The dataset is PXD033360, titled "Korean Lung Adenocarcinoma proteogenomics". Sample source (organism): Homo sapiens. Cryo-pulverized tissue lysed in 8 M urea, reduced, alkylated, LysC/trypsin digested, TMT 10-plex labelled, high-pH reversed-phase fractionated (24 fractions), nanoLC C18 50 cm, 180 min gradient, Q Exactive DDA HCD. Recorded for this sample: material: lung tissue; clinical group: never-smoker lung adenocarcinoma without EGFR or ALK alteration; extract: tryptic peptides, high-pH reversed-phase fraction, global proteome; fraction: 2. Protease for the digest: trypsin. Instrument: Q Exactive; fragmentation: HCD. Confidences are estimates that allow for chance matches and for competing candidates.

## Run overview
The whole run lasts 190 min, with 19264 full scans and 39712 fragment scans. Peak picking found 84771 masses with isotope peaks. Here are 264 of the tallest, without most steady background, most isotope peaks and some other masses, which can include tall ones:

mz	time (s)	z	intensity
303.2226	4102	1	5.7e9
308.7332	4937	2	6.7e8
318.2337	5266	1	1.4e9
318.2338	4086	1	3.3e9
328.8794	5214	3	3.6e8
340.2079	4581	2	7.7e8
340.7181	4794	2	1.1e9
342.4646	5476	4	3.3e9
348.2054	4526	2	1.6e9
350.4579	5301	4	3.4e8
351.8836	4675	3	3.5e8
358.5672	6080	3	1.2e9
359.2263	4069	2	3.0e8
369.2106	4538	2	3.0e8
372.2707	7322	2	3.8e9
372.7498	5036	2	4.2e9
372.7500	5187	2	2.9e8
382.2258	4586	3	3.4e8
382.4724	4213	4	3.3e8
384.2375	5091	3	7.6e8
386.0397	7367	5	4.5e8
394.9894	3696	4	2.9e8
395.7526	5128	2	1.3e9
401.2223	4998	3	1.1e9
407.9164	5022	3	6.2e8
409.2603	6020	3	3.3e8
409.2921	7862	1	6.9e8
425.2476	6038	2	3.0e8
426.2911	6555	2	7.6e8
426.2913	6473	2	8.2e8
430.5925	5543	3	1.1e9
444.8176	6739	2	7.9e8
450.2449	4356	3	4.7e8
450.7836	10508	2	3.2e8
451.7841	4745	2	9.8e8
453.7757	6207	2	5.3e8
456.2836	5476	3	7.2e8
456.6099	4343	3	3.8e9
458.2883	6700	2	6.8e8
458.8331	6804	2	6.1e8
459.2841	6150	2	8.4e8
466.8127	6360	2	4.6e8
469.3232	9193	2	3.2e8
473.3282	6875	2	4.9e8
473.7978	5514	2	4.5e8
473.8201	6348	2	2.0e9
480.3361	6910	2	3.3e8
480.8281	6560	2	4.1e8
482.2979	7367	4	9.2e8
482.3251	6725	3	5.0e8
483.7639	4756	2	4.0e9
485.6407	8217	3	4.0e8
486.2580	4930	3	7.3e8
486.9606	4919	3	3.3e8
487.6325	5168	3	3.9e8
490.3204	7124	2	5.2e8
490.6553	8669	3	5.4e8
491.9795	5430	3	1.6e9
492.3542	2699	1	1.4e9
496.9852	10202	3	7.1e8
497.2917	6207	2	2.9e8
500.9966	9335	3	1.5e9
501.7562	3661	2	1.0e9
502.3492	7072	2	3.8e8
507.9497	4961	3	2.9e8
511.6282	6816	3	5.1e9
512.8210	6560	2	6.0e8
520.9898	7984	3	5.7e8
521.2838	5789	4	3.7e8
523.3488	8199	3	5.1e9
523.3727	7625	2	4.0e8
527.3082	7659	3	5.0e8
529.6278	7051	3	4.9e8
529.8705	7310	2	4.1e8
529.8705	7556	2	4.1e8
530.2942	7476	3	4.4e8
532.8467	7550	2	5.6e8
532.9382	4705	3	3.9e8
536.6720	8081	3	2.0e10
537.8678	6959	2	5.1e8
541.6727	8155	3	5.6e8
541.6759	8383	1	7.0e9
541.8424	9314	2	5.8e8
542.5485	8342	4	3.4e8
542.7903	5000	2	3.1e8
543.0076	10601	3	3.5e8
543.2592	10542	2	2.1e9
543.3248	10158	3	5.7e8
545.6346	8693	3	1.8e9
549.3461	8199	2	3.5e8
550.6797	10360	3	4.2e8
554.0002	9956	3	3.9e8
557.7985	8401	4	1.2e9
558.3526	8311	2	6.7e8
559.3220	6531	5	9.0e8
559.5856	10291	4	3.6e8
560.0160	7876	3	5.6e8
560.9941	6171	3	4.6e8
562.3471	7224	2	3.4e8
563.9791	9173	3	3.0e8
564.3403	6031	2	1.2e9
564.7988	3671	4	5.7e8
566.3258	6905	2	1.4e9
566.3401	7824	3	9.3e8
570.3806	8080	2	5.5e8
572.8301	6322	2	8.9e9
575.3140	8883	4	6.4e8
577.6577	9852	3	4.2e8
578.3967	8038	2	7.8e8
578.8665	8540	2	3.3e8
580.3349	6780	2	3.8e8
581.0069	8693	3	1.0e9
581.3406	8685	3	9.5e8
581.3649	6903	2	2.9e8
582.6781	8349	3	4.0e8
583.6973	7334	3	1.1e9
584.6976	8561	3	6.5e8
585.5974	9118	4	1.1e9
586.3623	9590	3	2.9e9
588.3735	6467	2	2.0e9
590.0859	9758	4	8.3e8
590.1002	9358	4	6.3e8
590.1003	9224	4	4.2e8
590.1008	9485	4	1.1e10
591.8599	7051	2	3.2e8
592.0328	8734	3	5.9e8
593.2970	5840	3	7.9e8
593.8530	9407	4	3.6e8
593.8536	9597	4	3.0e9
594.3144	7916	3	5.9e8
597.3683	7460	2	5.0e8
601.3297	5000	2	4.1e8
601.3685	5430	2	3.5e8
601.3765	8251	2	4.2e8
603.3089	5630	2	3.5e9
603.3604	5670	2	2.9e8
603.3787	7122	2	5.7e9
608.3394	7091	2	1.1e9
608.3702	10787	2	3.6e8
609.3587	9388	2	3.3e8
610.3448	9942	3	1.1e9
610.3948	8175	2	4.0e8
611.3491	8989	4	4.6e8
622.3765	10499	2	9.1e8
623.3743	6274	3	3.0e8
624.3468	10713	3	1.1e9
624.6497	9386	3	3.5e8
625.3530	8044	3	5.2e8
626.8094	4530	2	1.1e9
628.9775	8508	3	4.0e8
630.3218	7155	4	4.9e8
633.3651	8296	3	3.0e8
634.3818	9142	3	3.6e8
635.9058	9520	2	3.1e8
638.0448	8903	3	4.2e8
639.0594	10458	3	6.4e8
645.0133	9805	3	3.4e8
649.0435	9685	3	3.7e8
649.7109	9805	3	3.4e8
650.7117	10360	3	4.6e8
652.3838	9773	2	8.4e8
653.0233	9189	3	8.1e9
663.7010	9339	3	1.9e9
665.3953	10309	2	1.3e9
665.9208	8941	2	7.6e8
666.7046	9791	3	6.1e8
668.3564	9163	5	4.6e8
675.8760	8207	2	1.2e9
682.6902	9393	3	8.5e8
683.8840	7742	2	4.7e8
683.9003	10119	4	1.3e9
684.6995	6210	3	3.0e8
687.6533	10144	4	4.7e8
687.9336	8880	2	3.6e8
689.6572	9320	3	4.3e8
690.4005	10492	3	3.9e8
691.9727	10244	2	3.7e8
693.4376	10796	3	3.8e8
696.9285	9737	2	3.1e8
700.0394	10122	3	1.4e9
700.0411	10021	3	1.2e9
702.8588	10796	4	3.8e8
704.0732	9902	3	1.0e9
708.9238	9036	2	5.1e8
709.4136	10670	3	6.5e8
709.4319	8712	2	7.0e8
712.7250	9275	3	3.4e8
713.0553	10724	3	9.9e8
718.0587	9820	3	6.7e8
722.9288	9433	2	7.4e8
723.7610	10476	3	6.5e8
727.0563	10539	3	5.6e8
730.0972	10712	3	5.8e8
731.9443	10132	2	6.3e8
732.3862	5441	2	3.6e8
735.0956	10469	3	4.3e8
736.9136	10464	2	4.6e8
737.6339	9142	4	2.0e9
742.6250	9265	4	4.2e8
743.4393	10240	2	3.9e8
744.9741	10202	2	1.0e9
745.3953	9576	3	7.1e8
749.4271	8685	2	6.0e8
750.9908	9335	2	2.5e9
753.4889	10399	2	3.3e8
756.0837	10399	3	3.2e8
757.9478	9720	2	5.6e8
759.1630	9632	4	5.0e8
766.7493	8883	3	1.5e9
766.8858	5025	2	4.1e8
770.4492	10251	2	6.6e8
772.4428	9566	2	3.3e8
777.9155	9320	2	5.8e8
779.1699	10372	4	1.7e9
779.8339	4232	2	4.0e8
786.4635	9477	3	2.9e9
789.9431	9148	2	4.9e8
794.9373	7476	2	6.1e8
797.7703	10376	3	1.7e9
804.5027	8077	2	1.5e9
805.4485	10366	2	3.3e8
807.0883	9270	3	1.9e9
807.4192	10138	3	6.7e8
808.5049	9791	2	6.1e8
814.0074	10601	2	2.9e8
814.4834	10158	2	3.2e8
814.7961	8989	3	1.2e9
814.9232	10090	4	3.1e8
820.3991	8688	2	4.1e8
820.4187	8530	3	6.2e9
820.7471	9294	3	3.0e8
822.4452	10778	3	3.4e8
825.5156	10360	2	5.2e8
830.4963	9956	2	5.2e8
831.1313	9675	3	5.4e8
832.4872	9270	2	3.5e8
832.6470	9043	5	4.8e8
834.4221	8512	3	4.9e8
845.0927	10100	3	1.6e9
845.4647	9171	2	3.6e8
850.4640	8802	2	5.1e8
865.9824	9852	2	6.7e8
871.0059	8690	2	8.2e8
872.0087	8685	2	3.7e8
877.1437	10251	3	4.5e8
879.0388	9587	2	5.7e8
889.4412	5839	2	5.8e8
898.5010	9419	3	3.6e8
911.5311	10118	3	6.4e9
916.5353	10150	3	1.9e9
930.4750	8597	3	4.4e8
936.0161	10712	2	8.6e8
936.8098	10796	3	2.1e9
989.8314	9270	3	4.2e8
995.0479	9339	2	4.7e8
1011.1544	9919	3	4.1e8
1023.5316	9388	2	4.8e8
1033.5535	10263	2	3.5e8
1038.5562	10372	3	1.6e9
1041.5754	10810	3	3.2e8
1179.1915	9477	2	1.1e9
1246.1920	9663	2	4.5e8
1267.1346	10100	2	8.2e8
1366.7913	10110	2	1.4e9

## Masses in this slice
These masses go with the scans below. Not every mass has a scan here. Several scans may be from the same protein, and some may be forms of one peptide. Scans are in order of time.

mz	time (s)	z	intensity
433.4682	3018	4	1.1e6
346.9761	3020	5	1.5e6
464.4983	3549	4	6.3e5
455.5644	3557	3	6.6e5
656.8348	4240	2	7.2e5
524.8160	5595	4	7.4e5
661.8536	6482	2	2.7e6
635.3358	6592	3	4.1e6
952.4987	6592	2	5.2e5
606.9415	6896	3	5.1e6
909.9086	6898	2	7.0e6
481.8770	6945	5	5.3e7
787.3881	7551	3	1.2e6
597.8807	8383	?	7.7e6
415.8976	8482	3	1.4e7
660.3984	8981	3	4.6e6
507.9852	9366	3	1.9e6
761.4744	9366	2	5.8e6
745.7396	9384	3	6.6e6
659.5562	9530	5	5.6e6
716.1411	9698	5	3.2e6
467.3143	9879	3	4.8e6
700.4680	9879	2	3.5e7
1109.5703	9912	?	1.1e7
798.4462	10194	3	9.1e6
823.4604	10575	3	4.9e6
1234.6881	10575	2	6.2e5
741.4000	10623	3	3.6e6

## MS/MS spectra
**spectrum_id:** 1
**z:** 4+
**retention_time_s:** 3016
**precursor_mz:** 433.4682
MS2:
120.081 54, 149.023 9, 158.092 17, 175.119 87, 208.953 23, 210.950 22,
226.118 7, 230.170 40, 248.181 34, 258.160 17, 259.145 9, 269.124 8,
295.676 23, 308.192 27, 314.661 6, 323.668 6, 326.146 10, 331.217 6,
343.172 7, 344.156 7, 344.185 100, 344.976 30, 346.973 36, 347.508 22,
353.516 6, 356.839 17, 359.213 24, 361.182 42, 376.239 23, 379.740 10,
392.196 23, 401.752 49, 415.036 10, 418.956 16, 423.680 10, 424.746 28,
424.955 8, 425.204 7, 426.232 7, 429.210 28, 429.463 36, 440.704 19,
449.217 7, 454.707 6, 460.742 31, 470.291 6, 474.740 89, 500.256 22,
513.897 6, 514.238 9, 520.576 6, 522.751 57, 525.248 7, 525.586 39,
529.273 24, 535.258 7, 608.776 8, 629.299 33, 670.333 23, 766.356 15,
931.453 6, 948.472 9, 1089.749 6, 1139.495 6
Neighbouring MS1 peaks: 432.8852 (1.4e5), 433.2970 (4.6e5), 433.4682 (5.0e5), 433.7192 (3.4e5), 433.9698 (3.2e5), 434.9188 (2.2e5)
Leading candidate: (tmt)-ERGDFNHERGER
Assignment confidence: confident
Other contenders: -
Explained peaks: y1 +R = 175.119 | y3 +GE = 361.182 | y4++ +R = 259.145 | y5++ +E = 323.668 | y6++ +H = 392.196 | y7++ +N = 449.217 | y8++ +F = 522.751 | y10++ +GD = 608.776 | b1 +(tmt)-E = 359.213 | b2++ +R = 258.160 | b4++ +GD = 344.185 | b6 +FN = 948.472 | b6++ = 474.740 | y1-NH3 = 158.092 | y3-H2O = 343.172 | y3-NH3 = 344.156 | y4-NH3 = 500.256 | y5-NH3 = 629.299 | y5-H2O++ = 314.661 | y6-NH3 = 766.356 | y7-NH3++ = 440.704 | y8-NH3++ = 514.238 | b4-NH3 = 670.333 | b6-NH3 = 931.453 | a1 = 331.217 | parent-NH3++++ = 429.210 | Imm-F = 120.081 | tag ion = 230.170 | parent-NH3++++ iso1 = 429.463

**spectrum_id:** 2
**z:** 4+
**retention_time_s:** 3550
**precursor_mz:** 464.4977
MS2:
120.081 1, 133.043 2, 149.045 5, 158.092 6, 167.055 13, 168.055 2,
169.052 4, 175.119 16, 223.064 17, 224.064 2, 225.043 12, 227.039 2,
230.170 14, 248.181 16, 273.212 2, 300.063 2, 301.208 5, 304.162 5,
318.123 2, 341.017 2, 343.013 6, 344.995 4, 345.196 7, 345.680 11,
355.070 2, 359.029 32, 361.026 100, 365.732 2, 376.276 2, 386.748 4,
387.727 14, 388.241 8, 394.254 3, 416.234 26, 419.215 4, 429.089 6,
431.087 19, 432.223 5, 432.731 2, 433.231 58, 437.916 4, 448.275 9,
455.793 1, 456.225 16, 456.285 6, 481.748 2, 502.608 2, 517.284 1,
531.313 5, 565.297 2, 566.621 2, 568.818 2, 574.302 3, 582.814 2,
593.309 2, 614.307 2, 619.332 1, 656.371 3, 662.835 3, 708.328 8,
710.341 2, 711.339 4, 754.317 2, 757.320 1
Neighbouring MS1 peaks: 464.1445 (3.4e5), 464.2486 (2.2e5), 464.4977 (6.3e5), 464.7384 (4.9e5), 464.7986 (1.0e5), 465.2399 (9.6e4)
Leading candidate: (tmt)-DAPPPTRAETREER at M+1
Assignment confidence: probable
Other contenders: -
Explained peaks: y1 +R = 175.119 | y2 +E = 304.162 | y5++ +TRE = 345.680 | b1 +(tmt)-D = 345.196 | b2 +A = 416.234 | b9++ = 582.814 | y1-NH3 = 158.092 | y10-NH3++ = 614.307 | y11-NH3++ = 662.835 | a2 = 388.241 | tag ion = 230.170

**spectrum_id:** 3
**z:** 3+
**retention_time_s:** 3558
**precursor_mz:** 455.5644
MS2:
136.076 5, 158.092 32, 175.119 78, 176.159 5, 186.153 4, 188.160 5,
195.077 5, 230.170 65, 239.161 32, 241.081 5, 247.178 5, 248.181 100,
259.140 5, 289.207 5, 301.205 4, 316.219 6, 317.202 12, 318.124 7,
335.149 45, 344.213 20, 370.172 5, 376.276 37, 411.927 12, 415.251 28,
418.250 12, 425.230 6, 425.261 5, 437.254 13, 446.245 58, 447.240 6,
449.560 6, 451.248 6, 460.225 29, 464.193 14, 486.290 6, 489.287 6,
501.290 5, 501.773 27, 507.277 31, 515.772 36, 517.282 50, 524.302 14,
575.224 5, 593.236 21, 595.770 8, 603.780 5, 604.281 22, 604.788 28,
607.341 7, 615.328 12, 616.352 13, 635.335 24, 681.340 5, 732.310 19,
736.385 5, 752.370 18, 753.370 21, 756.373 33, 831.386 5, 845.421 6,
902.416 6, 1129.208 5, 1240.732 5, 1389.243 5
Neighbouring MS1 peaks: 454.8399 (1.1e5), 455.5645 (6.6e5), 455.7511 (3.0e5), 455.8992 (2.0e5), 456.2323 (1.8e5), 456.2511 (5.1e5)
Leading candidate: (tmt)-SEAVREEC(cam)R
Assignment confidence: confident
Other contenders: -
Explained peaks: y1 +R = 175.119 | y2 +C(cam) = 335.149 | y3 +E = 464.193 | y4 +E = 593.236 | y7++ +AVR = 460.225 | b1 +(tmt)-S = 317.202 | b2 +E = 446.245 | b3 +A = 517.282 | b4 +V = 616.352 | b6++ +RE = 451.248 | b7++ +E = 515.772 | y1-NH3 = 158.092 | y2-NH3 = 318.124 | y4-H2O = 575.224 | y5-NH3 = 732.310 | y7-NH3 = 902.416 | a1 = 289.207 | a2 = 418.250 | a3 = 489.287 | parent-H2O+++ = 449.560 | tag ion = 230.170

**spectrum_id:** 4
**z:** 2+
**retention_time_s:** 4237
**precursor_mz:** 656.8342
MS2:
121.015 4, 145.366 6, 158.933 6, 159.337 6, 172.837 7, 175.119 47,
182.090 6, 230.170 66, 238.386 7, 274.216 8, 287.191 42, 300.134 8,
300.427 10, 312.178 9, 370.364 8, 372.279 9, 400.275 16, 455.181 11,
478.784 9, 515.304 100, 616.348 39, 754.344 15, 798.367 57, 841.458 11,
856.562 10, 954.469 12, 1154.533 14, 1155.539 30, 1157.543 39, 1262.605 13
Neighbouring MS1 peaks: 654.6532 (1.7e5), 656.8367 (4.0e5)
Leading candidate: (tmt)-GIDTPQC(cam)HR
Assignment confidence: confident
Other contenders: -
Explained peaks: y1 +R = 175.119 | y2 +H = 312.178 | y6 = 798.367 | b1 +(tmt)-G = 287.191 | b2 +I = 400.275 | b3 +D = 515.304 | b4 +T = 616.348 | b6 +PQ = 841.458 | y3-NH3 = 455.181 | a2 = 372.279 | tag ion = 230.170

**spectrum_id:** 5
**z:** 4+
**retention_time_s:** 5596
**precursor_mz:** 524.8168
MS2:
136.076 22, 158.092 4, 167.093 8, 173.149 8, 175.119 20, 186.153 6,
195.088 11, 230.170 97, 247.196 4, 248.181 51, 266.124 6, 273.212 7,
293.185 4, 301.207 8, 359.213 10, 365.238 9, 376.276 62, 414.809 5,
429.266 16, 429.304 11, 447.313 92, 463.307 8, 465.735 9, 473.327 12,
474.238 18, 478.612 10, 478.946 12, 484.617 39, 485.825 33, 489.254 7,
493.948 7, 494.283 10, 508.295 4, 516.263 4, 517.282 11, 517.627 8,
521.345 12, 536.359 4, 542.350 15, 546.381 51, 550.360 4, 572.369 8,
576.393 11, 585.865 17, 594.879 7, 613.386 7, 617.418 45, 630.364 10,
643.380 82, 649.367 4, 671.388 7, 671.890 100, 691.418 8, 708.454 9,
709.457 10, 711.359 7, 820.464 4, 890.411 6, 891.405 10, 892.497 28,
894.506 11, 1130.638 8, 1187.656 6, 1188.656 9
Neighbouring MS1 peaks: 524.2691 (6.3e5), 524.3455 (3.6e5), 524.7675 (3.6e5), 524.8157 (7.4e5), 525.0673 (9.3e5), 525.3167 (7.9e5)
Leading candidate: (tmt)-AQLAK(tmt)AEDGHAVAK(tmt)
Assignment confidence: confident
Other contenders: -
Explained peaks: y1 +K(tmt) = 376.276 | y2 +A = 447.313 | y3 +V = 546.381 | y4 +A = 617.418 | b1 +(tmt)-A = 301.207 | b2 +Q = 429.266 | b3 +L = 542.350 | b4 +A = 613.386 | b5++ +K(tmt) = 485.825 | b6++ +A = 521.345 | b7++ +E = 585.865 | b8++ +D = 643.380 | b9++ +G = 671.890 | b10+++ +H = 493.948 | b11+++ +A = 517.627 | y2-H2O = 429.304 | a1 = 273.212 | int. GH-CO = 167.093 | int. GH = 195.088 | int. GHA = 266.124 | tag ion = 230.170 | b10+++ iso1 = 494.283

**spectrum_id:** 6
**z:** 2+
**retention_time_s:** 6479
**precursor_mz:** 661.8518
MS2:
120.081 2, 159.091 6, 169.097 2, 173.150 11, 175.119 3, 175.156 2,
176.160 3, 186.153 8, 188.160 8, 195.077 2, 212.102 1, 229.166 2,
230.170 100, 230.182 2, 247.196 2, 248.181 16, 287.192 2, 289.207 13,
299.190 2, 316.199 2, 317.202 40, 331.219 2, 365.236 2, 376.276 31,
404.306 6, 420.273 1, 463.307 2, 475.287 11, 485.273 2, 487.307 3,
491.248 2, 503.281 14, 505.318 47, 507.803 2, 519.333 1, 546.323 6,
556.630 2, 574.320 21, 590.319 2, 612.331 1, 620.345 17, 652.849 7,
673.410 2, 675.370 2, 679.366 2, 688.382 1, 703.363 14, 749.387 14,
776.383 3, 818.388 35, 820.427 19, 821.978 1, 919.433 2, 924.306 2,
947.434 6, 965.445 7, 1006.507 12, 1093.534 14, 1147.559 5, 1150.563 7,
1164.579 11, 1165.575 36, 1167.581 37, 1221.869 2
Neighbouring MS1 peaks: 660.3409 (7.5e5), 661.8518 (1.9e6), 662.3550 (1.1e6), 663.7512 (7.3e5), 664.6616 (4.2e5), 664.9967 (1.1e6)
Leading candidate: (tmt)-SWAEDEK(tmt)
Assignment confidence: confident
Other contenders: -
Explained peaks: y1 +K(tmt) = 376.276 | y2 +E = 505.318 | y3 +D = 620.345 | y4 +E = 749.387 | y5 +A = 820.427 | y6 +W = 1006.507 | b1 +(tmt)-S = 317.202 | b2 +W = 503.281 | b3 +A = 574.320 | b4 +E = 703.363 | b5 +D = 818.388 | b6 +E = 947.434 | y2-H2O = 487.307 | b2-H2O = 485.273 | a1 = 289.207 | a2 = 475.287 | a3 = 546.323 | a4 = 675.370 | a6 = 919.433 | parent-H2O++ = 652.849 | Imm-W = 159.091 | tag ion = 230.170

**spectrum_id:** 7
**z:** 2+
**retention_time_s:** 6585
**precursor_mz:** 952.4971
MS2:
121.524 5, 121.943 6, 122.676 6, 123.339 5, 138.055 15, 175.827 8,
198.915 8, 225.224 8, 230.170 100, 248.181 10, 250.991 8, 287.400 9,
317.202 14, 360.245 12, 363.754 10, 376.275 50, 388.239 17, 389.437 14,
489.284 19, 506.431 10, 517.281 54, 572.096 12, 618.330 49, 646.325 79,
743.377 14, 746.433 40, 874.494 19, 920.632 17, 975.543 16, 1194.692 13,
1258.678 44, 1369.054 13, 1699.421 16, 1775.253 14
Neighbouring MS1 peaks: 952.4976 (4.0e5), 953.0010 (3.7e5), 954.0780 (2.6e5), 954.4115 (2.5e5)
Leading candidate: (tmt)-SAEEPWTQNQQK(tmt)
Assignment confidence: confident
Other contenders: -
Explained peaks: y1 +K(tmt) = 376.275 | y4 +NQQ = 746.433 | y5 +Q = 874.494 | y6 +T = 975.543 | y8 +PW = 1258.678 | b1 +(tmt)-S = 317.202 | b2 +A = 388.239 | b3 +E = 517.281 | b4 +E = 646.325 | b5 +P = 743.377 | a2 = 360.245 | a3 = 489.284 | a4 = 618.330 | tag ion = 230.170

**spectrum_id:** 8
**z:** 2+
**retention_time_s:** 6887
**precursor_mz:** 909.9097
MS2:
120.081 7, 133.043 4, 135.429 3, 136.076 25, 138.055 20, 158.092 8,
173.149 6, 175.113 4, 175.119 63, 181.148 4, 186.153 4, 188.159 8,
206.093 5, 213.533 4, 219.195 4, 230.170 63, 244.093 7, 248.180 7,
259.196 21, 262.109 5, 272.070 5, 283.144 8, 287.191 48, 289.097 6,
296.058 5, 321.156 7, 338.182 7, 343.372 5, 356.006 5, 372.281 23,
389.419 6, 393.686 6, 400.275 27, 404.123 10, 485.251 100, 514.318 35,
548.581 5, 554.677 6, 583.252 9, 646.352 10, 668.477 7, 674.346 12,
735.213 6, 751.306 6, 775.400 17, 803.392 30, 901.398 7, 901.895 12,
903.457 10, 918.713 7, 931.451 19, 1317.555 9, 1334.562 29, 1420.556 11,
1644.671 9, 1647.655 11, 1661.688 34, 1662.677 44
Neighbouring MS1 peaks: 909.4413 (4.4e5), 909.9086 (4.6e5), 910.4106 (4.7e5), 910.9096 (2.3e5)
Leading candidate: (tmt)-GLNC(cam)EQC(cam)QDFYR
Assignment confidence: confident
Other contenders: -
Explained peaks: y1 +R = 175.119 | y2 +Y = 338.182 | y3 +F = 485.251 | b1 +(tmt)-G = 287.191 | b2 +L = 400.275 | b3 +N = 514.318 | b4 +C(cam) = 674.346 | b5 +E = 803.392 | b6 +Q = 931.451 | b9 +C(cam)QD = 1334.562 | y1-NH3 = 158.092 | y2-NH3 = 321.156 | y4-NH3 = 583.252 | a1 = 259.196 | a2 = 372.281 | a4 = 646.352 | a5 = 775.400 | a6 = 903.457 | parent-NH3++ = 901.398 | int. QD = 244.093 | int. QC(cam) = 289.097 | int. NC(cam)E = 404.123 | Imm-F = 120.081 | Imm-C(cam) = 133.043 | Imm-Y = 136.076 | tag ion = 230.170 | parent-NH3++ iso1 = 901.895

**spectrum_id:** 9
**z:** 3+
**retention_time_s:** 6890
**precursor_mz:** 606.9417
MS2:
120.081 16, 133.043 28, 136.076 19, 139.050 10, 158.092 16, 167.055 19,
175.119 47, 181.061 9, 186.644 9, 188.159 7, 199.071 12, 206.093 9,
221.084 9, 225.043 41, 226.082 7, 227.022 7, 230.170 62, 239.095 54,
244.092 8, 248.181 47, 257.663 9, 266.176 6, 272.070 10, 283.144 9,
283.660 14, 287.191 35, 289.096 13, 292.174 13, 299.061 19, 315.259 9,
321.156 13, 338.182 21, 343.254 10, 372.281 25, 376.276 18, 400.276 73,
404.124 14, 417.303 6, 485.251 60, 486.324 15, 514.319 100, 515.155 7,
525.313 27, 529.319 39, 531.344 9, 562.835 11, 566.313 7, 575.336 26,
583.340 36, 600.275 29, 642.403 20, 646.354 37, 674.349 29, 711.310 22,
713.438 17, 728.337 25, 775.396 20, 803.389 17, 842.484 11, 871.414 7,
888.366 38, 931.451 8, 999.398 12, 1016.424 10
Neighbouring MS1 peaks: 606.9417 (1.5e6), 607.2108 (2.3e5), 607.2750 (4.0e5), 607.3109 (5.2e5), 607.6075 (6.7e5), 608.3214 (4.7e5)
The same neutral mass as scan 8, at another charge and at about the same time. The peaks in common include scan 8's b2, b3, b4, b5, b6, y1, y2 and y3.
Leading candidate: (tmt)-GLNC(cam)EQC(cam)QDFYR
Assignment confidence: confident
Other contenders: -
Explained peaks: y1 +R = 175.119 | y2 +Y = 338.182 | y3 +F = 485.251 | y4 +D = 600.275 | y5 +Q = 728.337 | y6 +C(cam) = 888.366 | y7 +Q = 1016.424 | b1 +(tmt)-G = 287.191 | b2 +L = 400.276 | b3 +N = 514.319 | b4 +C(cam) = 674.349 | b5 +E = 803.389 | b6 +Q = 931.451 | y1-NH3 = 158.092 | y2-NH3 = 321.156 | y5-NH3 = 711.310 | y7-NH3 = 999.398 | a2 = 372.281 | a3 = 486.324 | a4 = 646.354 | a5 = 775.396 | int. QD = 244.092 | int. QC(cam) = 289.096 | int. NC(cam)E = 404.124 | Imm-F = 120.081 | Imm-C(cam) = 133.043 | Imm-Y = 136.076 | tag ion = 230.170

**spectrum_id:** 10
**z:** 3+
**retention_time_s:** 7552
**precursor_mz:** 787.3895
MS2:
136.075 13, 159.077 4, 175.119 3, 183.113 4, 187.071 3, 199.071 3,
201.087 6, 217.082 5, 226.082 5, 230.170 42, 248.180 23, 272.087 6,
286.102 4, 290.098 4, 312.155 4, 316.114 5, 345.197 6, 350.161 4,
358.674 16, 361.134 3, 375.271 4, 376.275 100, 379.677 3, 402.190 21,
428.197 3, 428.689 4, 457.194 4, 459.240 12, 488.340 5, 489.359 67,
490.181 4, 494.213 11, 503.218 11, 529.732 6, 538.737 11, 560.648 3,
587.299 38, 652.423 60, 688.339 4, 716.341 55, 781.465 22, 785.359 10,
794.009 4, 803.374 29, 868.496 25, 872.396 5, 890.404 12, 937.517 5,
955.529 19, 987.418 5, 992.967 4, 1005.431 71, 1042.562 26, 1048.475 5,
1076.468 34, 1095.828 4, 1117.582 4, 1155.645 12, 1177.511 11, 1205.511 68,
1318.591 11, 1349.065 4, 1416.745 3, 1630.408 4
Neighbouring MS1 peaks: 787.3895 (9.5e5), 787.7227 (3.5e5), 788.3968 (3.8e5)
Leading candidate: (tmt)-DNQESSDAELSSSEYIK(tmt)
Assignment confidence: confident
Other contenders: -
Explained peaks: y1 +K(tmt) = 376.275 | y2 +I = 489.359 | y3 +Y = 652.423 | y4 +E = 781.465 | y5 +S = 868.496 | y6 +S = 955.529 | y7 +S = 1042.562 | y8 +L = 1155.645 | b1 +(tmt)-D = 345.197 | b2 +N = 459.240 | b3 +Q = 587.299 | b4 +E = 716.341 | b5 +S = 803.374 | b6 +S = 890.404 | b7 +D = 1005.431 | b8 +A = 1076.468 | b9 +E = 1205.511 | b10 +L = 1318.591 | y6-H2O = 937.517 | b5-H2O = 785.359 | b6-H2O = 872.396 | b7-H2O = 987.418 | a8 = 1048.475 | a9 = 1177.511 | int. DA-CO = 159.077 | int. DA = 187.071 | int. ES-H2O = 199.071 | int. AE = 201.087 | int. ES = 217.082 | int. SSD-H2O = 272.087 | int. SSD = 290.098 | int. DAE = 316.114 | int. SSDA = 361.134 | Imm-Y = 136.075 | tag ion = 230.170

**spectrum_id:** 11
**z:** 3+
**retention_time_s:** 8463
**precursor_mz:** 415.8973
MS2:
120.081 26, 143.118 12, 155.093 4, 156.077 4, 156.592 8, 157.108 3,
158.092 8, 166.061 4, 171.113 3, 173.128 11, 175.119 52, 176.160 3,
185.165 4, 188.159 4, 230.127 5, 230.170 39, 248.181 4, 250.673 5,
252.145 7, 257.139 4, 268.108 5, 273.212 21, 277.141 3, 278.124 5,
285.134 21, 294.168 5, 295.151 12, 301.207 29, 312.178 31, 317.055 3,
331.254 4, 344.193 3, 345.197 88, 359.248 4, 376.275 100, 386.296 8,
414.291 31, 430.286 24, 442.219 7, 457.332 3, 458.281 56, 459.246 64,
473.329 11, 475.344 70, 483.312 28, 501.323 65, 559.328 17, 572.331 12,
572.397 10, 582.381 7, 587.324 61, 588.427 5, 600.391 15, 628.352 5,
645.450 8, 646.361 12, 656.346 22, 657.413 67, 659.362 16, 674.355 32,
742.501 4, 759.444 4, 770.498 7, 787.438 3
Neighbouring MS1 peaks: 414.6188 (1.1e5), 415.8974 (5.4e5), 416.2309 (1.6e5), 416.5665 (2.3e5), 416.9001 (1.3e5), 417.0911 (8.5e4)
Leading candidate: (tmt)-DLESLFHR
Assignment confidence: confident
Other contenders: -
Explained peaks: y1 +R = 175.119 | y2 +H = 312.178 | y2++ = 156.592 | y3 +F = 459.246 | y3++ = 230.127 | y4 +L = 572.331 | y5 +S = 659.362 | b1 +(tmt)-D = 345.197 | b2 +L = 458.281 | b3 +E = 587.324 | b4 +S = 674.355 | b5 +L = 787.438 | y1-H2O = 157.108 | y1-NH3 = 158.092 | y2-H2O = 294.168 | y2-NH3 = 295.151 | y3-NH3 = 442.219 | b4-H2O = 656.346 | a2 = 430.286 | a3 = 559.328 | a4 = 646.361 | a5 = 759.444 | int. FH-CO = 257.139 | int. FH = 285.134 | Imm-F = 120.081 | tag ion = 230.170

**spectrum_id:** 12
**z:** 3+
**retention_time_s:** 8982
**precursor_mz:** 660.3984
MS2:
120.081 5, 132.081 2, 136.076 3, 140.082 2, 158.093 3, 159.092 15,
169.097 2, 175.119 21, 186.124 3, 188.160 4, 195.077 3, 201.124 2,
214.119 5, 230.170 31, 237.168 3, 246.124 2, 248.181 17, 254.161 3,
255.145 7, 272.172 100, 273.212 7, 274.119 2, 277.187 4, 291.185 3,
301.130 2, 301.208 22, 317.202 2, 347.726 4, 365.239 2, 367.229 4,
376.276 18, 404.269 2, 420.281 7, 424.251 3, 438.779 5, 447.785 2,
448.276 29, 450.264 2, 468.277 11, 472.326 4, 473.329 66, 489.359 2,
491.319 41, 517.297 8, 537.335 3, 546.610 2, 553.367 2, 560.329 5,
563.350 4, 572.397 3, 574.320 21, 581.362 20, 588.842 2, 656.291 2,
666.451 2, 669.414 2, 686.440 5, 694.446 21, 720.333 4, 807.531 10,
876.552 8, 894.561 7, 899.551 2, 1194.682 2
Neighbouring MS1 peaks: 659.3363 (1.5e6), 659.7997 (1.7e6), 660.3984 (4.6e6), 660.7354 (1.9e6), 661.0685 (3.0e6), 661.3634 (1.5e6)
Leading candidate: (tmt)-HTIIISWGGVNVPK(tmt)
Assignment confidence: confident
Other contenders: -
Explained peaks: y1 +K(tmt) = 376.276 | y2 +P = 473.329 | y2++ = 237.168 | y3 +V = 572.397 | y4 +N = 686.440 | y7 +GGV = 899.551 | b1 +(tmt)-H = 367.229 | b2 +T = 468.277 | b3 +I = 581.362 | b3++ = 291.185 | b4 +I = 694.446 | b4++ = 347.726 | b5 +I = 807.531 | b5++ = 404.269 | b6 +S = 894.561 | b6++ = 447.785 | b9 +WGG = 1194.682 | y4-NH3 = 669.414 | b2-H2O = 450.264 | b3-H2O = 563.350 | b6-H2O = 876.552 | b6-H2O++ = 438.779 | b8-H2O++ = 560.329 | b9-H2O++ = 588.842 | a3 = 553.367 | a4 = 666.451 | int. GGV = 214.119 | int. WGG = 301.130 | Imm-W = 159.092 | tag ion = 230.170

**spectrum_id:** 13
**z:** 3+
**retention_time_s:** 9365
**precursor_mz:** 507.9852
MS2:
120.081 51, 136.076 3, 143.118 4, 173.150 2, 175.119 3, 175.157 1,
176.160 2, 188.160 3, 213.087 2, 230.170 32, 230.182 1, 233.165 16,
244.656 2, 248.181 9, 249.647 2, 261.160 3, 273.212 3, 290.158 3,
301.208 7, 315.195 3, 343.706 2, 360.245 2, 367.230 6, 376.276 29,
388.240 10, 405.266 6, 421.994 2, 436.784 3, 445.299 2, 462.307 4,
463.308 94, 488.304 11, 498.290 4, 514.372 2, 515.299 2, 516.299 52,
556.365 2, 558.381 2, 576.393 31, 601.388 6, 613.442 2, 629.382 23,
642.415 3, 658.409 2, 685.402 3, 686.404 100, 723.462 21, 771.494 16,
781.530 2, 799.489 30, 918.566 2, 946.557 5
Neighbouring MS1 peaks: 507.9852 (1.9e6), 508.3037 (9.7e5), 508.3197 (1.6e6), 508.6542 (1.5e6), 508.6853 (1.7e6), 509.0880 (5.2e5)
Leading candidate: (tmt)-ASQLGIFISK(tmt)
Assignment confidence: confident
Other contenders: -
Explained peaks: y1 +K(tmt) = 376.276 | y2 +S = 463.308 | y3 +I = 576.393 | y4 +F = 723.462 | b1 +(tmt)-A = 301.208 | b2 +S = 388.240 | b3 +Q = 516.299 | b4 +L = 629.382 | b5 +G = 686.404 | b6 +I = 799.489 | b7 +F = 946.557 | y2-H2O = 445.299 | y3-H2O = 558.381 | b3-H2O = 498.290 | a1 = 273.212 | a2 = 360.245 | a3 = 488.304 | a4 = 601.388 | a5 = 658.409 | a6 = 771.494 | a7 = 918.566 | int. IF-CO = 233.165 | int. IF = 261.160 | Imm-F = 120.081 | tag ion = 230.170

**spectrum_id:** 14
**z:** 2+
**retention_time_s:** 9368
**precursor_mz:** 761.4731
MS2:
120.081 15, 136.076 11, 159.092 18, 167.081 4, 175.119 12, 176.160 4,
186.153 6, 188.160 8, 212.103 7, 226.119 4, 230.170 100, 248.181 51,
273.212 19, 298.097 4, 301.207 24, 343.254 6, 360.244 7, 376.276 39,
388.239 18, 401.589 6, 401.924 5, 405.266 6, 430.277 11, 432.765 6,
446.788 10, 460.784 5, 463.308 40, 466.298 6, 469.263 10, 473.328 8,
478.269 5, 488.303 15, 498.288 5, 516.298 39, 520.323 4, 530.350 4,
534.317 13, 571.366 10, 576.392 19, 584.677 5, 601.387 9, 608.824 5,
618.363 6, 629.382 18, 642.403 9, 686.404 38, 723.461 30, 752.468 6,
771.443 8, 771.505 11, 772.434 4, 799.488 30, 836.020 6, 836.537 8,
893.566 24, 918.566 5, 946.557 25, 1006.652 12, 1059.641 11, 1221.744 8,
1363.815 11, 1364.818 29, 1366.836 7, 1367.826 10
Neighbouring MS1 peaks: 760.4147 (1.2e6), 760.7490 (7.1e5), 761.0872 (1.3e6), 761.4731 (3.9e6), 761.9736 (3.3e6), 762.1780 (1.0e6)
The same neutral mass as scan 13, in a different charge state and at about the same time. Recurring here: scan 13's b4, b5, b6, b7, y1, y2, y3 and y4.
Leading candidate: (tmt)-ASQLGIFISK(tmt)
Assignment confidence: confident
Other contenders: -
Explained peaks: y1 +K(tmt) = 376.276 | y2 +S = 463.308 | y3 +I = 576.392 | y4 +F = 723.461 | y5 +I = 836.537 | y6 +G = 893.566 | y7 +L = 1006.652 | y9 +SQ = 1221.744 | b1 +(tmt)-A = 301.207 | b2 +S = 388.239 | b3 +Q = 516.298 | b4 +L = 629.382 | b5 +G = 686.404 | b6 +I = 799.488 | b7 +F = 946.557 | b8 +I = 1059.641 | b3-H2O = 498.288 | a1 = 273.212 | a2 = 360.244 | a3 = 488.303 | a4 = 601.387 | a7 = 918.566 | parent-H2O++ = 752.468 | Imm-F = 120.081 | tag ion = 230.170

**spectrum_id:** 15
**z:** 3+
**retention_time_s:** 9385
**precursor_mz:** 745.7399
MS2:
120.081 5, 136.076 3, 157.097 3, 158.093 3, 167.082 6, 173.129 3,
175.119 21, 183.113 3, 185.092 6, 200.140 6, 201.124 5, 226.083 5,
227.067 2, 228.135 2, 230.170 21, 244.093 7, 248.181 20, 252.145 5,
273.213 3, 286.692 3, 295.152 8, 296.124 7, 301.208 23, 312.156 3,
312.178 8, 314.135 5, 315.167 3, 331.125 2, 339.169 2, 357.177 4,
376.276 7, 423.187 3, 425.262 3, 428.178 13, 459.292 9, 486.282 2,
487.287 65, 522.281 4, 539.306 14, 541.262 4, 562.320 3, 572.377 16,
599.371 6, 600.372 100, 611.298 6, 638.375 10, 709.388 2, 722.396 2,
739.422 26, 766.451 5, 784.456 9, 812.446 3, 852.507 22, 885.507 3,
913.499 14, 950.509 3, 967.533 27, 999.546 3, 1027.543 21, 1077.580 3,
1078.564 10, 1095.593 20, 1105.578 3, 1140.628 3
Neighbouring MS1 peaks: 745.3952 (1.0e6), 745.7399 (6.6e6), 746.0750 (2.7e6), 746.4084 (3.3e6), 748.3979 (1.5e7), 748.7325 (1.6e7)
Leading candidate: (tmt)-AWIPSENIQDITVNIHR
Assignment confidence: confident
Other contenders: -
Explained peaks: y1 +R = 175.119 | y2 +H = 312.178 | y3 +I = 425.262 | y4 +N = 539.306 | y5 +V = 638.375 | y6 +T = 739.422 | y7 +I = 852.507 | y8 +D = 967.533 | y9 +Q = 1095.593 | b1 +(tmt)-A = 301.208 | b2 +W = 487.287 | b3 +I = 600.372 | b5 +PS = 784.456 | b6 +E = 913.499 | b7 +N = 1027.543 | b8 +I = 1140.628 | y1-NH3 = 158.093 | y2-NH3 = 295.152 | y4-NH3 = 522.281 | y6-NH3 = 722.396 | y8-NH3 = 950.509 | y9-H2O = 1077.580 | y9-NH3 = 1078.564 | b5-H2O = 766.451 | a1 = 273.213 | a2 = 459.292 | a3 = 572.377 | a6 = 885.507 | a7 = 999.546 | int. PS-CO = 157.097 | int. PS-H2O = 167.082 | int. TV-CO = 173.129 | int. TV-H2O = 183.113 | int. PS = 185.092 | int. NI-CO = 200.140 | int. TV = 201.124 | int. EN-H2O = 226.083 | int. NI = 228.135 | int. EN = 244.093 | int. PSE-H2O = 296.124 | int. PSE = 314.135 | int. TVN = 315.167 | int. SEN = 331.125 | int. ENI-H2O = 339.169 | int. ENI = 357.177 | int. PSEN = 428.178 | int. PSENI = 541.262 | tag ion = 230.170

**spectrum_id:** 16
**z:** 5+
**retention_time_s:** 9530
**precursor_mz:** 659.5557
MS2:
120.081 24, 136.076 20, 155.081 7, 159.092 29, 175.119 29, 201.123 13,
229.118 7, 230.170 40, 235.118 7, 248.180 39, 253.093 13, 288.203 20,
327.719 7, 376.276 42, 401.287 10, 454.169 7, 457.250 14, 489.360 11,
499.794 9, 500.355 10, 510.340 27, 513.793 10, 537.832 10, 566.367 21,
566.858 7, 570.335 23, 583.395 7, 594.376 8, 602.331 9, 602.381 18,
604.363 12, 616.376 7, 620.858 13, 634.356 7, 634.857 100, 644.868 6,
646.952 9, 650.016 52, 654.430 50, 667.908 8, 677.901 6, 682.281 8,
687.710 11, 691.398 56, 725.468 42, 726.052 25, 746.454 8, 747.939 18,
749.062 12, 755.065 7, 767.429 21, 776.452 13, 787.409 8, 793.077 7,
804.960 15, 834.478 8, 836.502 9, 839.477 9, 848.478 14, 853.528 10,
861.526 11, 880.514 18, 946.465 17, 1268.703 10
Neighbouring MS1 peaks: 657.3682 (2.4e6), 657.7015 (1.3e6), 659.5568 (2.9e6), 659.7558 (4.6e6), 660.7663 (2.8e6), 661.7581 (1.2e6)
Leading candidate: (tmt)-ATRPEELLELLGGSHDLDSNQAAM(ox)VLIR
Assignment confidence: confident
Other contenders: -
Explained peaks: y1 +R = 175.119 | y2 +I = 288.203 | y3 +L = 401.287 | y4 +V = 500.355 | b6++ = 457.250 | b7++ +L = 513.793 | b8++ +L = 570.335 | b9 +E = 1268.703 | b9++ = 634.857 | b10++ +L = 691.398 | b11++ +L = 747.939 | b12++ +G = 776.452 | b13++ +G = 804.960 | b14++ +S = 848.478 | b16+++ +HD = 650.016 | b17+++ +L = 687.710 | b18+++ +D = 726.052 | b19+++ +S = 755.065 | b20+++ +N = 793.077 | y5-CH4SO = 583.395 | y6-CH4SO = 654.430 | y7-CH4SO = 725.468 | y8-CH4SO = 853.528 | b5-NH3 = 767.429 | b14-H2O++ = 839.477 | int. DL-CO = 201.123 | int. DL = 229.118 | int. HD = 253.093 | tag ion = 230.170

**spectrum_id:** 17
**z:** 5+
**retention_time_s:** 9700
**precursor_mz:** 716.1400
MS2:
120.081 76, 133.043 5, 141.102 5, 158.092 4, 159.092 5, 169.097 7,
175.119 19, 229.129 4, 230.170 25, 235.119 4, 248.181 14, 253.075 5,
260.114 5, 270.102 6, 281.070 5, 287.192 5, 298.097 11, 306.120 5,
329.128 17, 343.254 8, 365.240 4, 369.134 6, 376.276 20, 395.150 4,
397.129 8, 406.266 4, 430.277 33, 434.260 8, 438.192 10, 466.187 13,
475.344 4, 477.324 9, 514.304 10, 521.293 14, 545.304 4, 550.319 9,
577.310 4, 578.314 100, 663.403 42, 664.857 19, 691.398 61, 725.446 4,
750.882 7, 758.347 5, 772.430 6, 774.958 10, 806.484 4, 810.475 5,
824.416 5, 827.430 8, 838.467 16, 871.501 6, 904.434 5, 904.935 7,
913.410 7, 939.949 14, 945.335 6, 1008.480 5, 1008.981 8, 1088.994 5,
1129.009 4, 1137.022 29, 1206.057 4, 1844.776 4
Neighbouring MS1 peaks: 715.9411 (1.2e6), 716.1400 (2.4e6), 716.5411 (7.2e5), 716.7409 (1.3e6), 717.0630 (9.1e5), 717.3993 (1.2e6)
Leading candidate: (tmt)-GFSGIFPAC(cam)HPC(cam)HAC(cam)FGDWDRVVQDLAAR at M+1
Assignment confidence: confident
Other contenders: -
Explained peaks: y1 +R = 175.119 | y4 +LAA = 430.277 | y5 +D = 545.304 | y7 +VQ = 772.430 | y8 +V = 871.501 | y9++ +R = 514.304 | y11++ +WD = 664.857 | y13++ +GD = 750.882 | y14++ +F = 824.416 | y15++ +C(cam) = 904.434 | y16++ +A = 939.949 | y17++ +H = 1008.480 | y19++ +PC(cam) = 1137.022 | y19+++ = 758.347 | y23+++ = 913.410 | b1 +(tmt)-G = 287.192 | b2 +F = 434.260 | b3 +S = 521.293 | b4 +G = 578.314 | b5 +I = 691.398 | b6 +F = 838.467 | y1-NH3 = 158.092 | y2-NH3 = 229.129 | a2 = 406.266 | a4 = 550.319 | a5 = 663.403 | a6 = 810.475 | int. PA-CO = 141.102 | int. PA = 169.097 | int. HP = 235.119 | int. C(cam)H-CO = 270.102 | int. C(cam)H = 298.097 | int. PAC(cam) = 329.128 | int. AC(cam)H = 369.134 | int. C(cam)HP = 395.150 | int. PAC(cam)H = 466.187 | Imm-F = 120.081 | Imm-C(cam) = 133.043 | Imm-W = 159.092 | tag ion = 230.170 | y15++ iso1 = 904.935 | y17++ iso1 = 1008.981

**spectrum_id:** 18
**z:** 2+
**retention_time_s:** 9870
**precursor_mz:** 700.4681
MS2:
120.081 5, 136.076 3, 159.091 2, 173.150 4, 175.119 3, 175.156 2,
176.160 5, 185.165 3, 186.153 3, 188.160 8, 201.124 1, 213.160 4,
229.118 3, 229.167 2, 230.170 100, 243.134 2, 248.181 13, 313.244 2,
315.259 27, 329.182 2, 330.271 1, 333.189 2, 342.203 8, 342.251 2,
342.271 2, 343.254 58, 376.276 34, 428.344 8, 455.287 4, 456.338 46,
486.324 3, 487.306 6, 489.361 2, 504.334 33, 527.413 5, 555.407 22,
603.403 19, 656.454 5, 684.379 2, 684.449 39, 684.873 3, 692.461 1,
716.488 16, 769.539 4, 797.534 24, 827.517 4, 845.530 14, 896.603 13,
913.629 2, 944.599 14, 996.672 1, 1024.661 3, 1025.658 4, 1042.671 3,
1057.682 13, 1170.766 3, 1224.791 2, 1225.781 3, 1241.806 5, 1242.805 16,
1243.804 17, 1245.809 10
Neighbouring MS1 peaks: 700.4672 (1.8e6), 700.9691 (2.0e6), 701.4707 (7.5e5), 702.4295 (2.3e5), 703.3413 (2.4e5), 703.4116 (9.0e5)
Leading candidate: (tmt)-LLVELVQK(tmt)
Assignment confidence: confident
Other contenders: -
Explained peaks: y1 +K(tmt) = 376.276 | y2 +Q = 504.334 | y3 +V = 603.403 | y4 +L = 716.488 | y5 +E = 845.530 | y6 +V = 944.599 | y7 +L = 1057.682 | b1 +(tmt)-L = 343.254 | b2 +L = 456.338 | b3 +V = 555.407 | b4 +E = 684.449 | b5 +L = 797.534 | b6 +V = 896.603 | b7 +Q = 1024.661 | y2-H2O = 486.324 | y2-NH3 = 487.306 | y5-H2O = 827.517 | a1 = 315.259 | a2 = 428.344 | a3 = 527.413 | a4 = 656.454 | a5 = 769.539 | a7 = 996.672 | int. LV-CO = 185.165 | int. VE-CO = 201.124 | int. LV = 213.160 | int. VE = 229.118 | int. EL = 243.134 | int. LVE = 342.203 | int. LVEL = 455.287 | tag ion = 230.170

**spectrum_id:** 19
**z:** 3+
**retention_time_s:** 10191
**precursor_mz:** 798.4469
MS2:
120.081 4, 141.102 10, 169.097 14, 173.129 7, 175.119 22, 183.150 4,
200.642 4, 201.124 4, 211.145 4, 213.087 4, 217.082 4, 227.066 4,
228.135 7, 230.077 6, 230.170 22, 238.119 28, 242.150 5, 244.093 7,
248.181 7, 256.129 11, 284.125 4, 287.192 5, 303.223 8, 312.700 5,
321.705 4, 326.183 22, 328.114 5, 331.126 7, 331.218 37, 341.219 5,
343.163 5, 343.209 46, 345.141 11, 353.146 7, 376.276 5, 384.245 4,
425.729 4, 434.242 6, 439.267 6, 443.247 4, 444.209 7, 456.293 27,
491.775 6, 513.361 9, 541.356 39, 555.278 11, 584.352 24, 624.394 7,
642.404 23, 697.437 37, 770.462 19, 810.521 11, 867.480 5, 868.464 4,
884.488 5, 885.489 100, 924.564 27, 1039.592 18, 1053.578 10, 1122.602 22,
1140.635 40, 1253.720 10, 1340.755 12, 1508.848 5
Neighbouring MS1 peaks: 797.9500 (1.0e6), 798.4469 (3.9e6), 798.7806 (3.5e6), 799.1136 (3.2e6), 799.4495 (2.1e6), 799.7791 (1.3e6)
Leading candidate: (tmt)-TPLTQDPASITDNLLQLPAR
Assignment confidence: confident
Other contenders: -
Explained peaks: y1 +R = 175.119 | y3 +PA = 343.209 | y4 +L = 456.293 | y5 +Q = 584.352 | y6 +L = 697.437 | y7 +L = 810.521 | y8 +N = 924.564 | y9 +D = 1039.592 | y10 +T = 1140.635 | y11 +I = 1253.720 | y12 +S = 1340.755 | y14 +PA = 1508.848 | b1 +(tmt)-T = 331.218 | b3 +PL = 541.356 | b4 +T = 642.404 | b5 +Q = 770.462 | b6 +D = 885.489 | b8 +PA = 1053.578 | y3-NH3 = 326.183 | y4-NH3 = 439.267 | b4-H2O = 624.394 | b6-H2O = 867.480 | b6-NH3 = 868.464 | b9-H2O = 1122.602 | a1 = 303.223 | a3 = 513.361 | int. PA-CO = 141.102 | int. PA = 169.097 | int. SI-CO = 173.129 | int. PL-CO = 183.150 | int. SI = 201.124 | int. PL = 211.145 | int. DP = 213.087 | int. TD = 217.082 | int. NL = 228.135 | int. DN = 230.077 | int. PAS-H2O = 238.119 | int. LQ = 242.150 | int. QD = 244.093 | int. PAS = 256.129 | int. DPA = 284.125 | int. TDN = 331.126 | int. NLL = 341.219 | int. DNL = 343.163 | int. TQD = 345.141 | int. ITDN = 444.209 | int. PLTQD = 555.278 | tag ion = 230.170

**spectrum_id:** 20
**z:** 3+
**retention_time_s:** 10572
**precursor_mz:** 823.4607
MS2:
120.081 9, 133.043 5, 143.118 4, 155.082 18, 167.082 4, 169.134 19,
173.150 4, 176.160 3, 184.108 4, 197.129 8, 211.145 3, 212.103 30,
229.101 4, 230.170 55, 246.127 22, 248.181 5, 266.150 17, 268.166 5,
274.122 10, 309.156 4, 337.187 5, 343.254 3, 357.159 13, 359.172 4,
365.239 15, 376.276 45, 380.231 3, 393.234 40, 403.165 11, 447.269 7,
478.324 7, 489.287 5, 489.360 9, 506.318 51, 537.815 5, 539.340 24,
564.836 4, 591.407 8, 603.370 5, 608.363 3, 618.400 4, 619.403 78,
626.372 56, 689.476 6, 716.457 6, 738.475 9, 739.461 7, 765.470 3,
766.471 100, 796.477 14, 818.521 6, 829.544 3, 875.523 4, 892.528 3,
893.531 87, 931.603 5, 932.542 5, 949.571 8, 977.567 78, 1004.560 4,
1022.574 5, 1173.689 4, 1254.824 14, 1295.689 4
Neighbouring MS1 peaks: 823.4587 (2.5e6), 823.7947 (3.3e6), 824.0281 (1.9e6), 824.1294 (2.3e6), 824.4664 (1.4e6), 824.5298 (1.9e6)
Leading candidate: (tmt)-YLIFPNPVC(cam)LEPGISYK(tmt)
Assignment confidence: confident
Other contenders: -
Explained peaks: y1 +K(tmt) = 376.276 | y2 +Y = 539.340 | y3 +S = 626.372 | y4 +I = 739.461 | y5 +G = 796.477 | y6 +P = 893.531 | y6++ = 447.269 | y7 +E = 1022.574 | y9 +C(cam)L = 1295.689 | b1 +(tmt)-Y = 393.234 | b2 +L = 506.318 | b3 +I = 619.403 | b4 +F = 766.471 | b6 +PN = 977.567 | b8 +PV = 1173.689 | y3-H2O = 608.363 | y6-H2O = 875.523 | y7-H2O = 1004.560 | a1 = 365.239 | a2 = 478.324 | a3 = 591.407 | a4 = 738.475 | a6 = 949.571 | int. PG = 155.082 | int. PV-CO = 169.134 | int. PN-CO = 184.108 | int. PV = 197.129 | int. PN = 212.103 | int. C(cam)L-CO = 246.127 | int. PGI = 268.166 | int. C(cam)L = 274.122 | int. PNP = 309.156 | int. PVC(cam) = 357.159 | int. FPN = 359.172 | int. C(cam)LE = 403.165 | Imm-F = 120.081 | Imm-C(cam) = 133.043 | tag ion = 230.170

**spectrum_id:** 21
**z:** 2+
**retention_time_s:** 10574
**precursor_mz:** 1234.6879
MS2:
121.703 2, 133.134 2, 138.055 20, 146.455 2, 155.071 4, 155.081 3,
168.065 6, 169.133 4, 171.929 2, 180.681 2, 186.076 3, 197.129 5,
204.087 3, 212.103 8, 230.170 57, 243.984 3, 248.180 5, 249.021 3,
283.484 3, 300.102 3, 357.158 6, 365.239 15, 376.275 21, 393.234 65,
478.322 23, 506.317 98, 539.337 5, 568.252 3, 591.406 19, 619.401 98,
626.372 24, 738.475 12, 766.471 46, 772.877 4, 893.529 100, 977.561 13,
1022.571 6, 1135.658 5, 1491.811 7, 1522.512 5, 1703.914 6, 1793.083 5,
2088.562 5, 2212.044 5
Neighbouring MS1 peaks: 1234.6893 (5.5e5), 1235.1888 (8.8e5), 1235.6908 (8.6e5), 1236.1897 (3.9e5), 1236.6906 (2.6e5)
The same neutral mass as scan 20, at another charge and at about the same time. Shared peaks include that scan's b3, b4, b6, y1, y2, y3, y6 and y7.
Leading candidate: (tmt)-YLIFPNPVC(cam)LEPGISYK(tmt)
Assignment confidence: confident
Other contenders: -
Explained peaks: y1 +K(tmt) = 376.275 | y2 +Y = 539.337 | y3 +S = 626.372 | y6 +PGI = 893.529 | y7 +E = 1022.571 | y8 +L = 1135.658 | y11 +PVC(cam) = 1491.811 | b1 +(tmt)-Y = 393.234 | b2 +L = 506.317 | b3 +I = 619.401 | b4 +F = 766.471 | b6 +PN = 977.561 | a1 = 365.239 | a2 = 478.322 | a3 = 591.406 | a4 = 738.475 | int. PG = 155.081 | int. PV-CO = 169.133 | int. PV = 197.129 | int. PN = 212.103 | int. PVC(cam) = 357.158 | int. PNPVC(cam) = 568.252 | tag ion = 230.170

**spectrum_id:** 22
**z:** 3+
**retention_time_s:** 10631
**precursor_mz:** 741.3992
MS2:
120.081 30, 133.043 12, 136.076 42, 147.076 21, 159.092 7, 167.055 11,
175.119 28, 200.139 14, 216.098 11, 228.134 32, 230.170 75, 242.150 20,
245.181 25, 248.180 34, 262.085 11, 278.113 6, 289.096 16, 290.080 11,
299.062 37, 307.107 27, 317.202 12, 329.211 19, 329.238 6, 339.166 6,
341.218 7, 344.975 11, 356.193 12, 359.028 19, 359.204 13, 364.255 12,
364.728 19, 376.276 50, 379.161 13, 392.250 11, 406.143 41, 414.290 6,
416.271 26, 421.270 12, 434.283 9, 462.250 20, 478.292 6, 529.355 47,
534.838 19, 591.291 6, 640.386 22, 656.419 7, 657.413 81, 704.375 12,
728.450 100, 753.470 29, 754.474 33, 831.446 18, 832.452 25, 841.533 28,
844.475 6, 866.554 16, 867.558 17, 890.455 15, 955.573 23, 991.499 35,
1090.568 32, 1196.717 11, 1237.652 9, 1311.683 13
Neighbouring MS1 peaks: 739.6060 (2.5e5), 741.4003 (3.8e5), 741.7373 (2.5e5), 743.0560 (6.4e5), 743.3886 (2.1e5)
Leading candidate: (tmt)-SVLQAINLQVQIYNTC(cam)Q at M+1
Assignment confidence: probable
Other contenders: -
Explained peaks: y1 +Q = 147.076 | y2 +C(cam) = 307.107 | b1 +(tmt)-S = 317.202 | b2 +V = 416.271 | b3 +L = 529.355 | b4 +Q = 657.413 | b5 +A = 728.450 | b6 +I = 841.533 | b7 +N = 955.573 | b9 +LQ = 1196.717 | y2-H2O = 289.096 | y2-NH3 = 290.080 | b4-NH3 = 640.386 | int. VLQ = 341.218 | int. NLQ = 356.193 | int. YNT = 379.161 | Imm-C(cam) = 133.043 | Imm-Y = 136.076 | tag ion = 230.170

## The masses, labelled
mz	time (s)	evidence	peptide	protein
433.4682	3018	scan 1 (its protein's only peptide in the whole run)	(tmt)-ERGDFNHERGER	ATP1B1 (rests on one peptide)
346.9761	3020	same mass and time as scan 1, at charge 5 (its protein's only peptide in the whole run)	(tmt)-ERGDFNHERGER	ATP1B1 (rests on one peptide)
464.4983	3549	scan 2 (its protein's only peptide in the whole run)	(tmt)-DAPPPTRAETREER at M+1	SNRNP70 (rests on one peptide)
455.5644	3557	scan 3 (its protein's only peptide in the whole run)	(tmt)-SEAVREEC(cam)R	GAREM1 (rests on one peptide)
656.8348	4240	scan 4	(tmt)-GIDTPQC(cam)HR	LAMB2
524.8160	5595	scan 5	(tmt)-AQLAK(tmt)AEDGHAVAK(tmt)	LMNB2
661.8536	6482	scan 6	(tmt)-SWAEDEK(tmt)	LAMB2
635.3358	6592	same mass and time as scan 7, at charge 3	(tmt)-SAEEPWTQNQQK(tmt)	DNAJC1
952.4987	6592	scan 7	(tmt)-SAEEPWTQNQQK(tmt)	DNAJC1
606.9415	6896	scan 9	(tmt)-GLNC(cam)EQC(cam)QDFYR	LAMB2
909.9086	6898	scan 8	(tmt)-GLNC(cam)EQC(cam)QDFYR	LAMB2
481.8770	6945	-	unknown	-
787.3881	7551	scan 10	(tmt)-DNQESSDAELSSSEYIK(tmt)	CHAMP1
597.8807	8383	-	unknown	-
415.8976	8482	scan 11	(tmt)-DLESLFHR	LMNB2
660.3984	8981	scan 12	(tmt)-HTIIISWGGVNVPK(tmt)	FLNC
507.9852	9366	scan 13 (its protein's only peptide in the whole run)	(tmt)-ASQLGIFISK(tmt)	PDZD11 (rests on one peptide)
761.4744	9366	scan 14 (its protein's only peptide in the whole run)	(tmt)-ASQLGIFISK(tmt)	PDZD11 (rests on one peptide)
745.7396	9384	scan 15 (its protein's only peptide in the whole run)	(tmt)-AWIPSENIQDITVNIHR	ZMYND11 (rests on one peptide)
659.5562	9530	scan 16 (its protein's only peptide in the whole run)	(tmt)-ATRPEELLELLGGSHDLDSNQAAM(ox)VLIR	TBRG4 (rests on one peptide)
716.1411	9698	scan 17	(tmt)-GFSGIFPAC(cam)HPC(cam)HAC(cam)FGDWDRVVQDLAAR at M+1	LAMB2
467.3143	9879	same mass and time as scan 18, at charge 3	(tmt)-LLVELVQK(tmt)	DNAJC1
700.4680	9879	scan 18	(tmt)-LLVELVQK(tmt)	DNAJC1
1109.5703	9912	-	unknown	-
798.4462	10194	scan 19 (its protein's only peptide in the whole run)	(tmt)-TPLTQDPASITDNLLQLPAR	ESS2 (rests on one peptide)
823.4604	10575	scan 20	(tmt)-YLIFPNPVC(cam)LEPGISYK(tmt)	LAMB2
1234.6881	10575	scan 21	(tmt)-YLIFPNPVC(cam)LEPGISYK(tmt)	LAMB2
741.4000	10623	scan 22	(tmt)-SVLQAINLQVQIYNTC(cam)Q at M+1	LAMB2

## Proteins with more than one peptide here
- Scans 4, 6, 8, 9, 17, 20, 21 and 22: 6 peptides of Laminin subunit beta-2 (LAMB2, P55268). These scans cover residues 318-329, 674-690, 1149-1157, 1179-1207, 1595-1601 and 1782-1798 of its 1798 residues.
- Scans 5 and 11: 2 peptides of Lamin-B2 (LMNB2, Q03252). These scans cover residues 151-158 and 182-195 of its 620 residues.
- Scans 7 and 18: 2 peptides of DnaJ homolog subfamily C member 1 (DNAJC1, Q96KC8). These scans cover residues 492-503 and 541-548 of its 554 residues.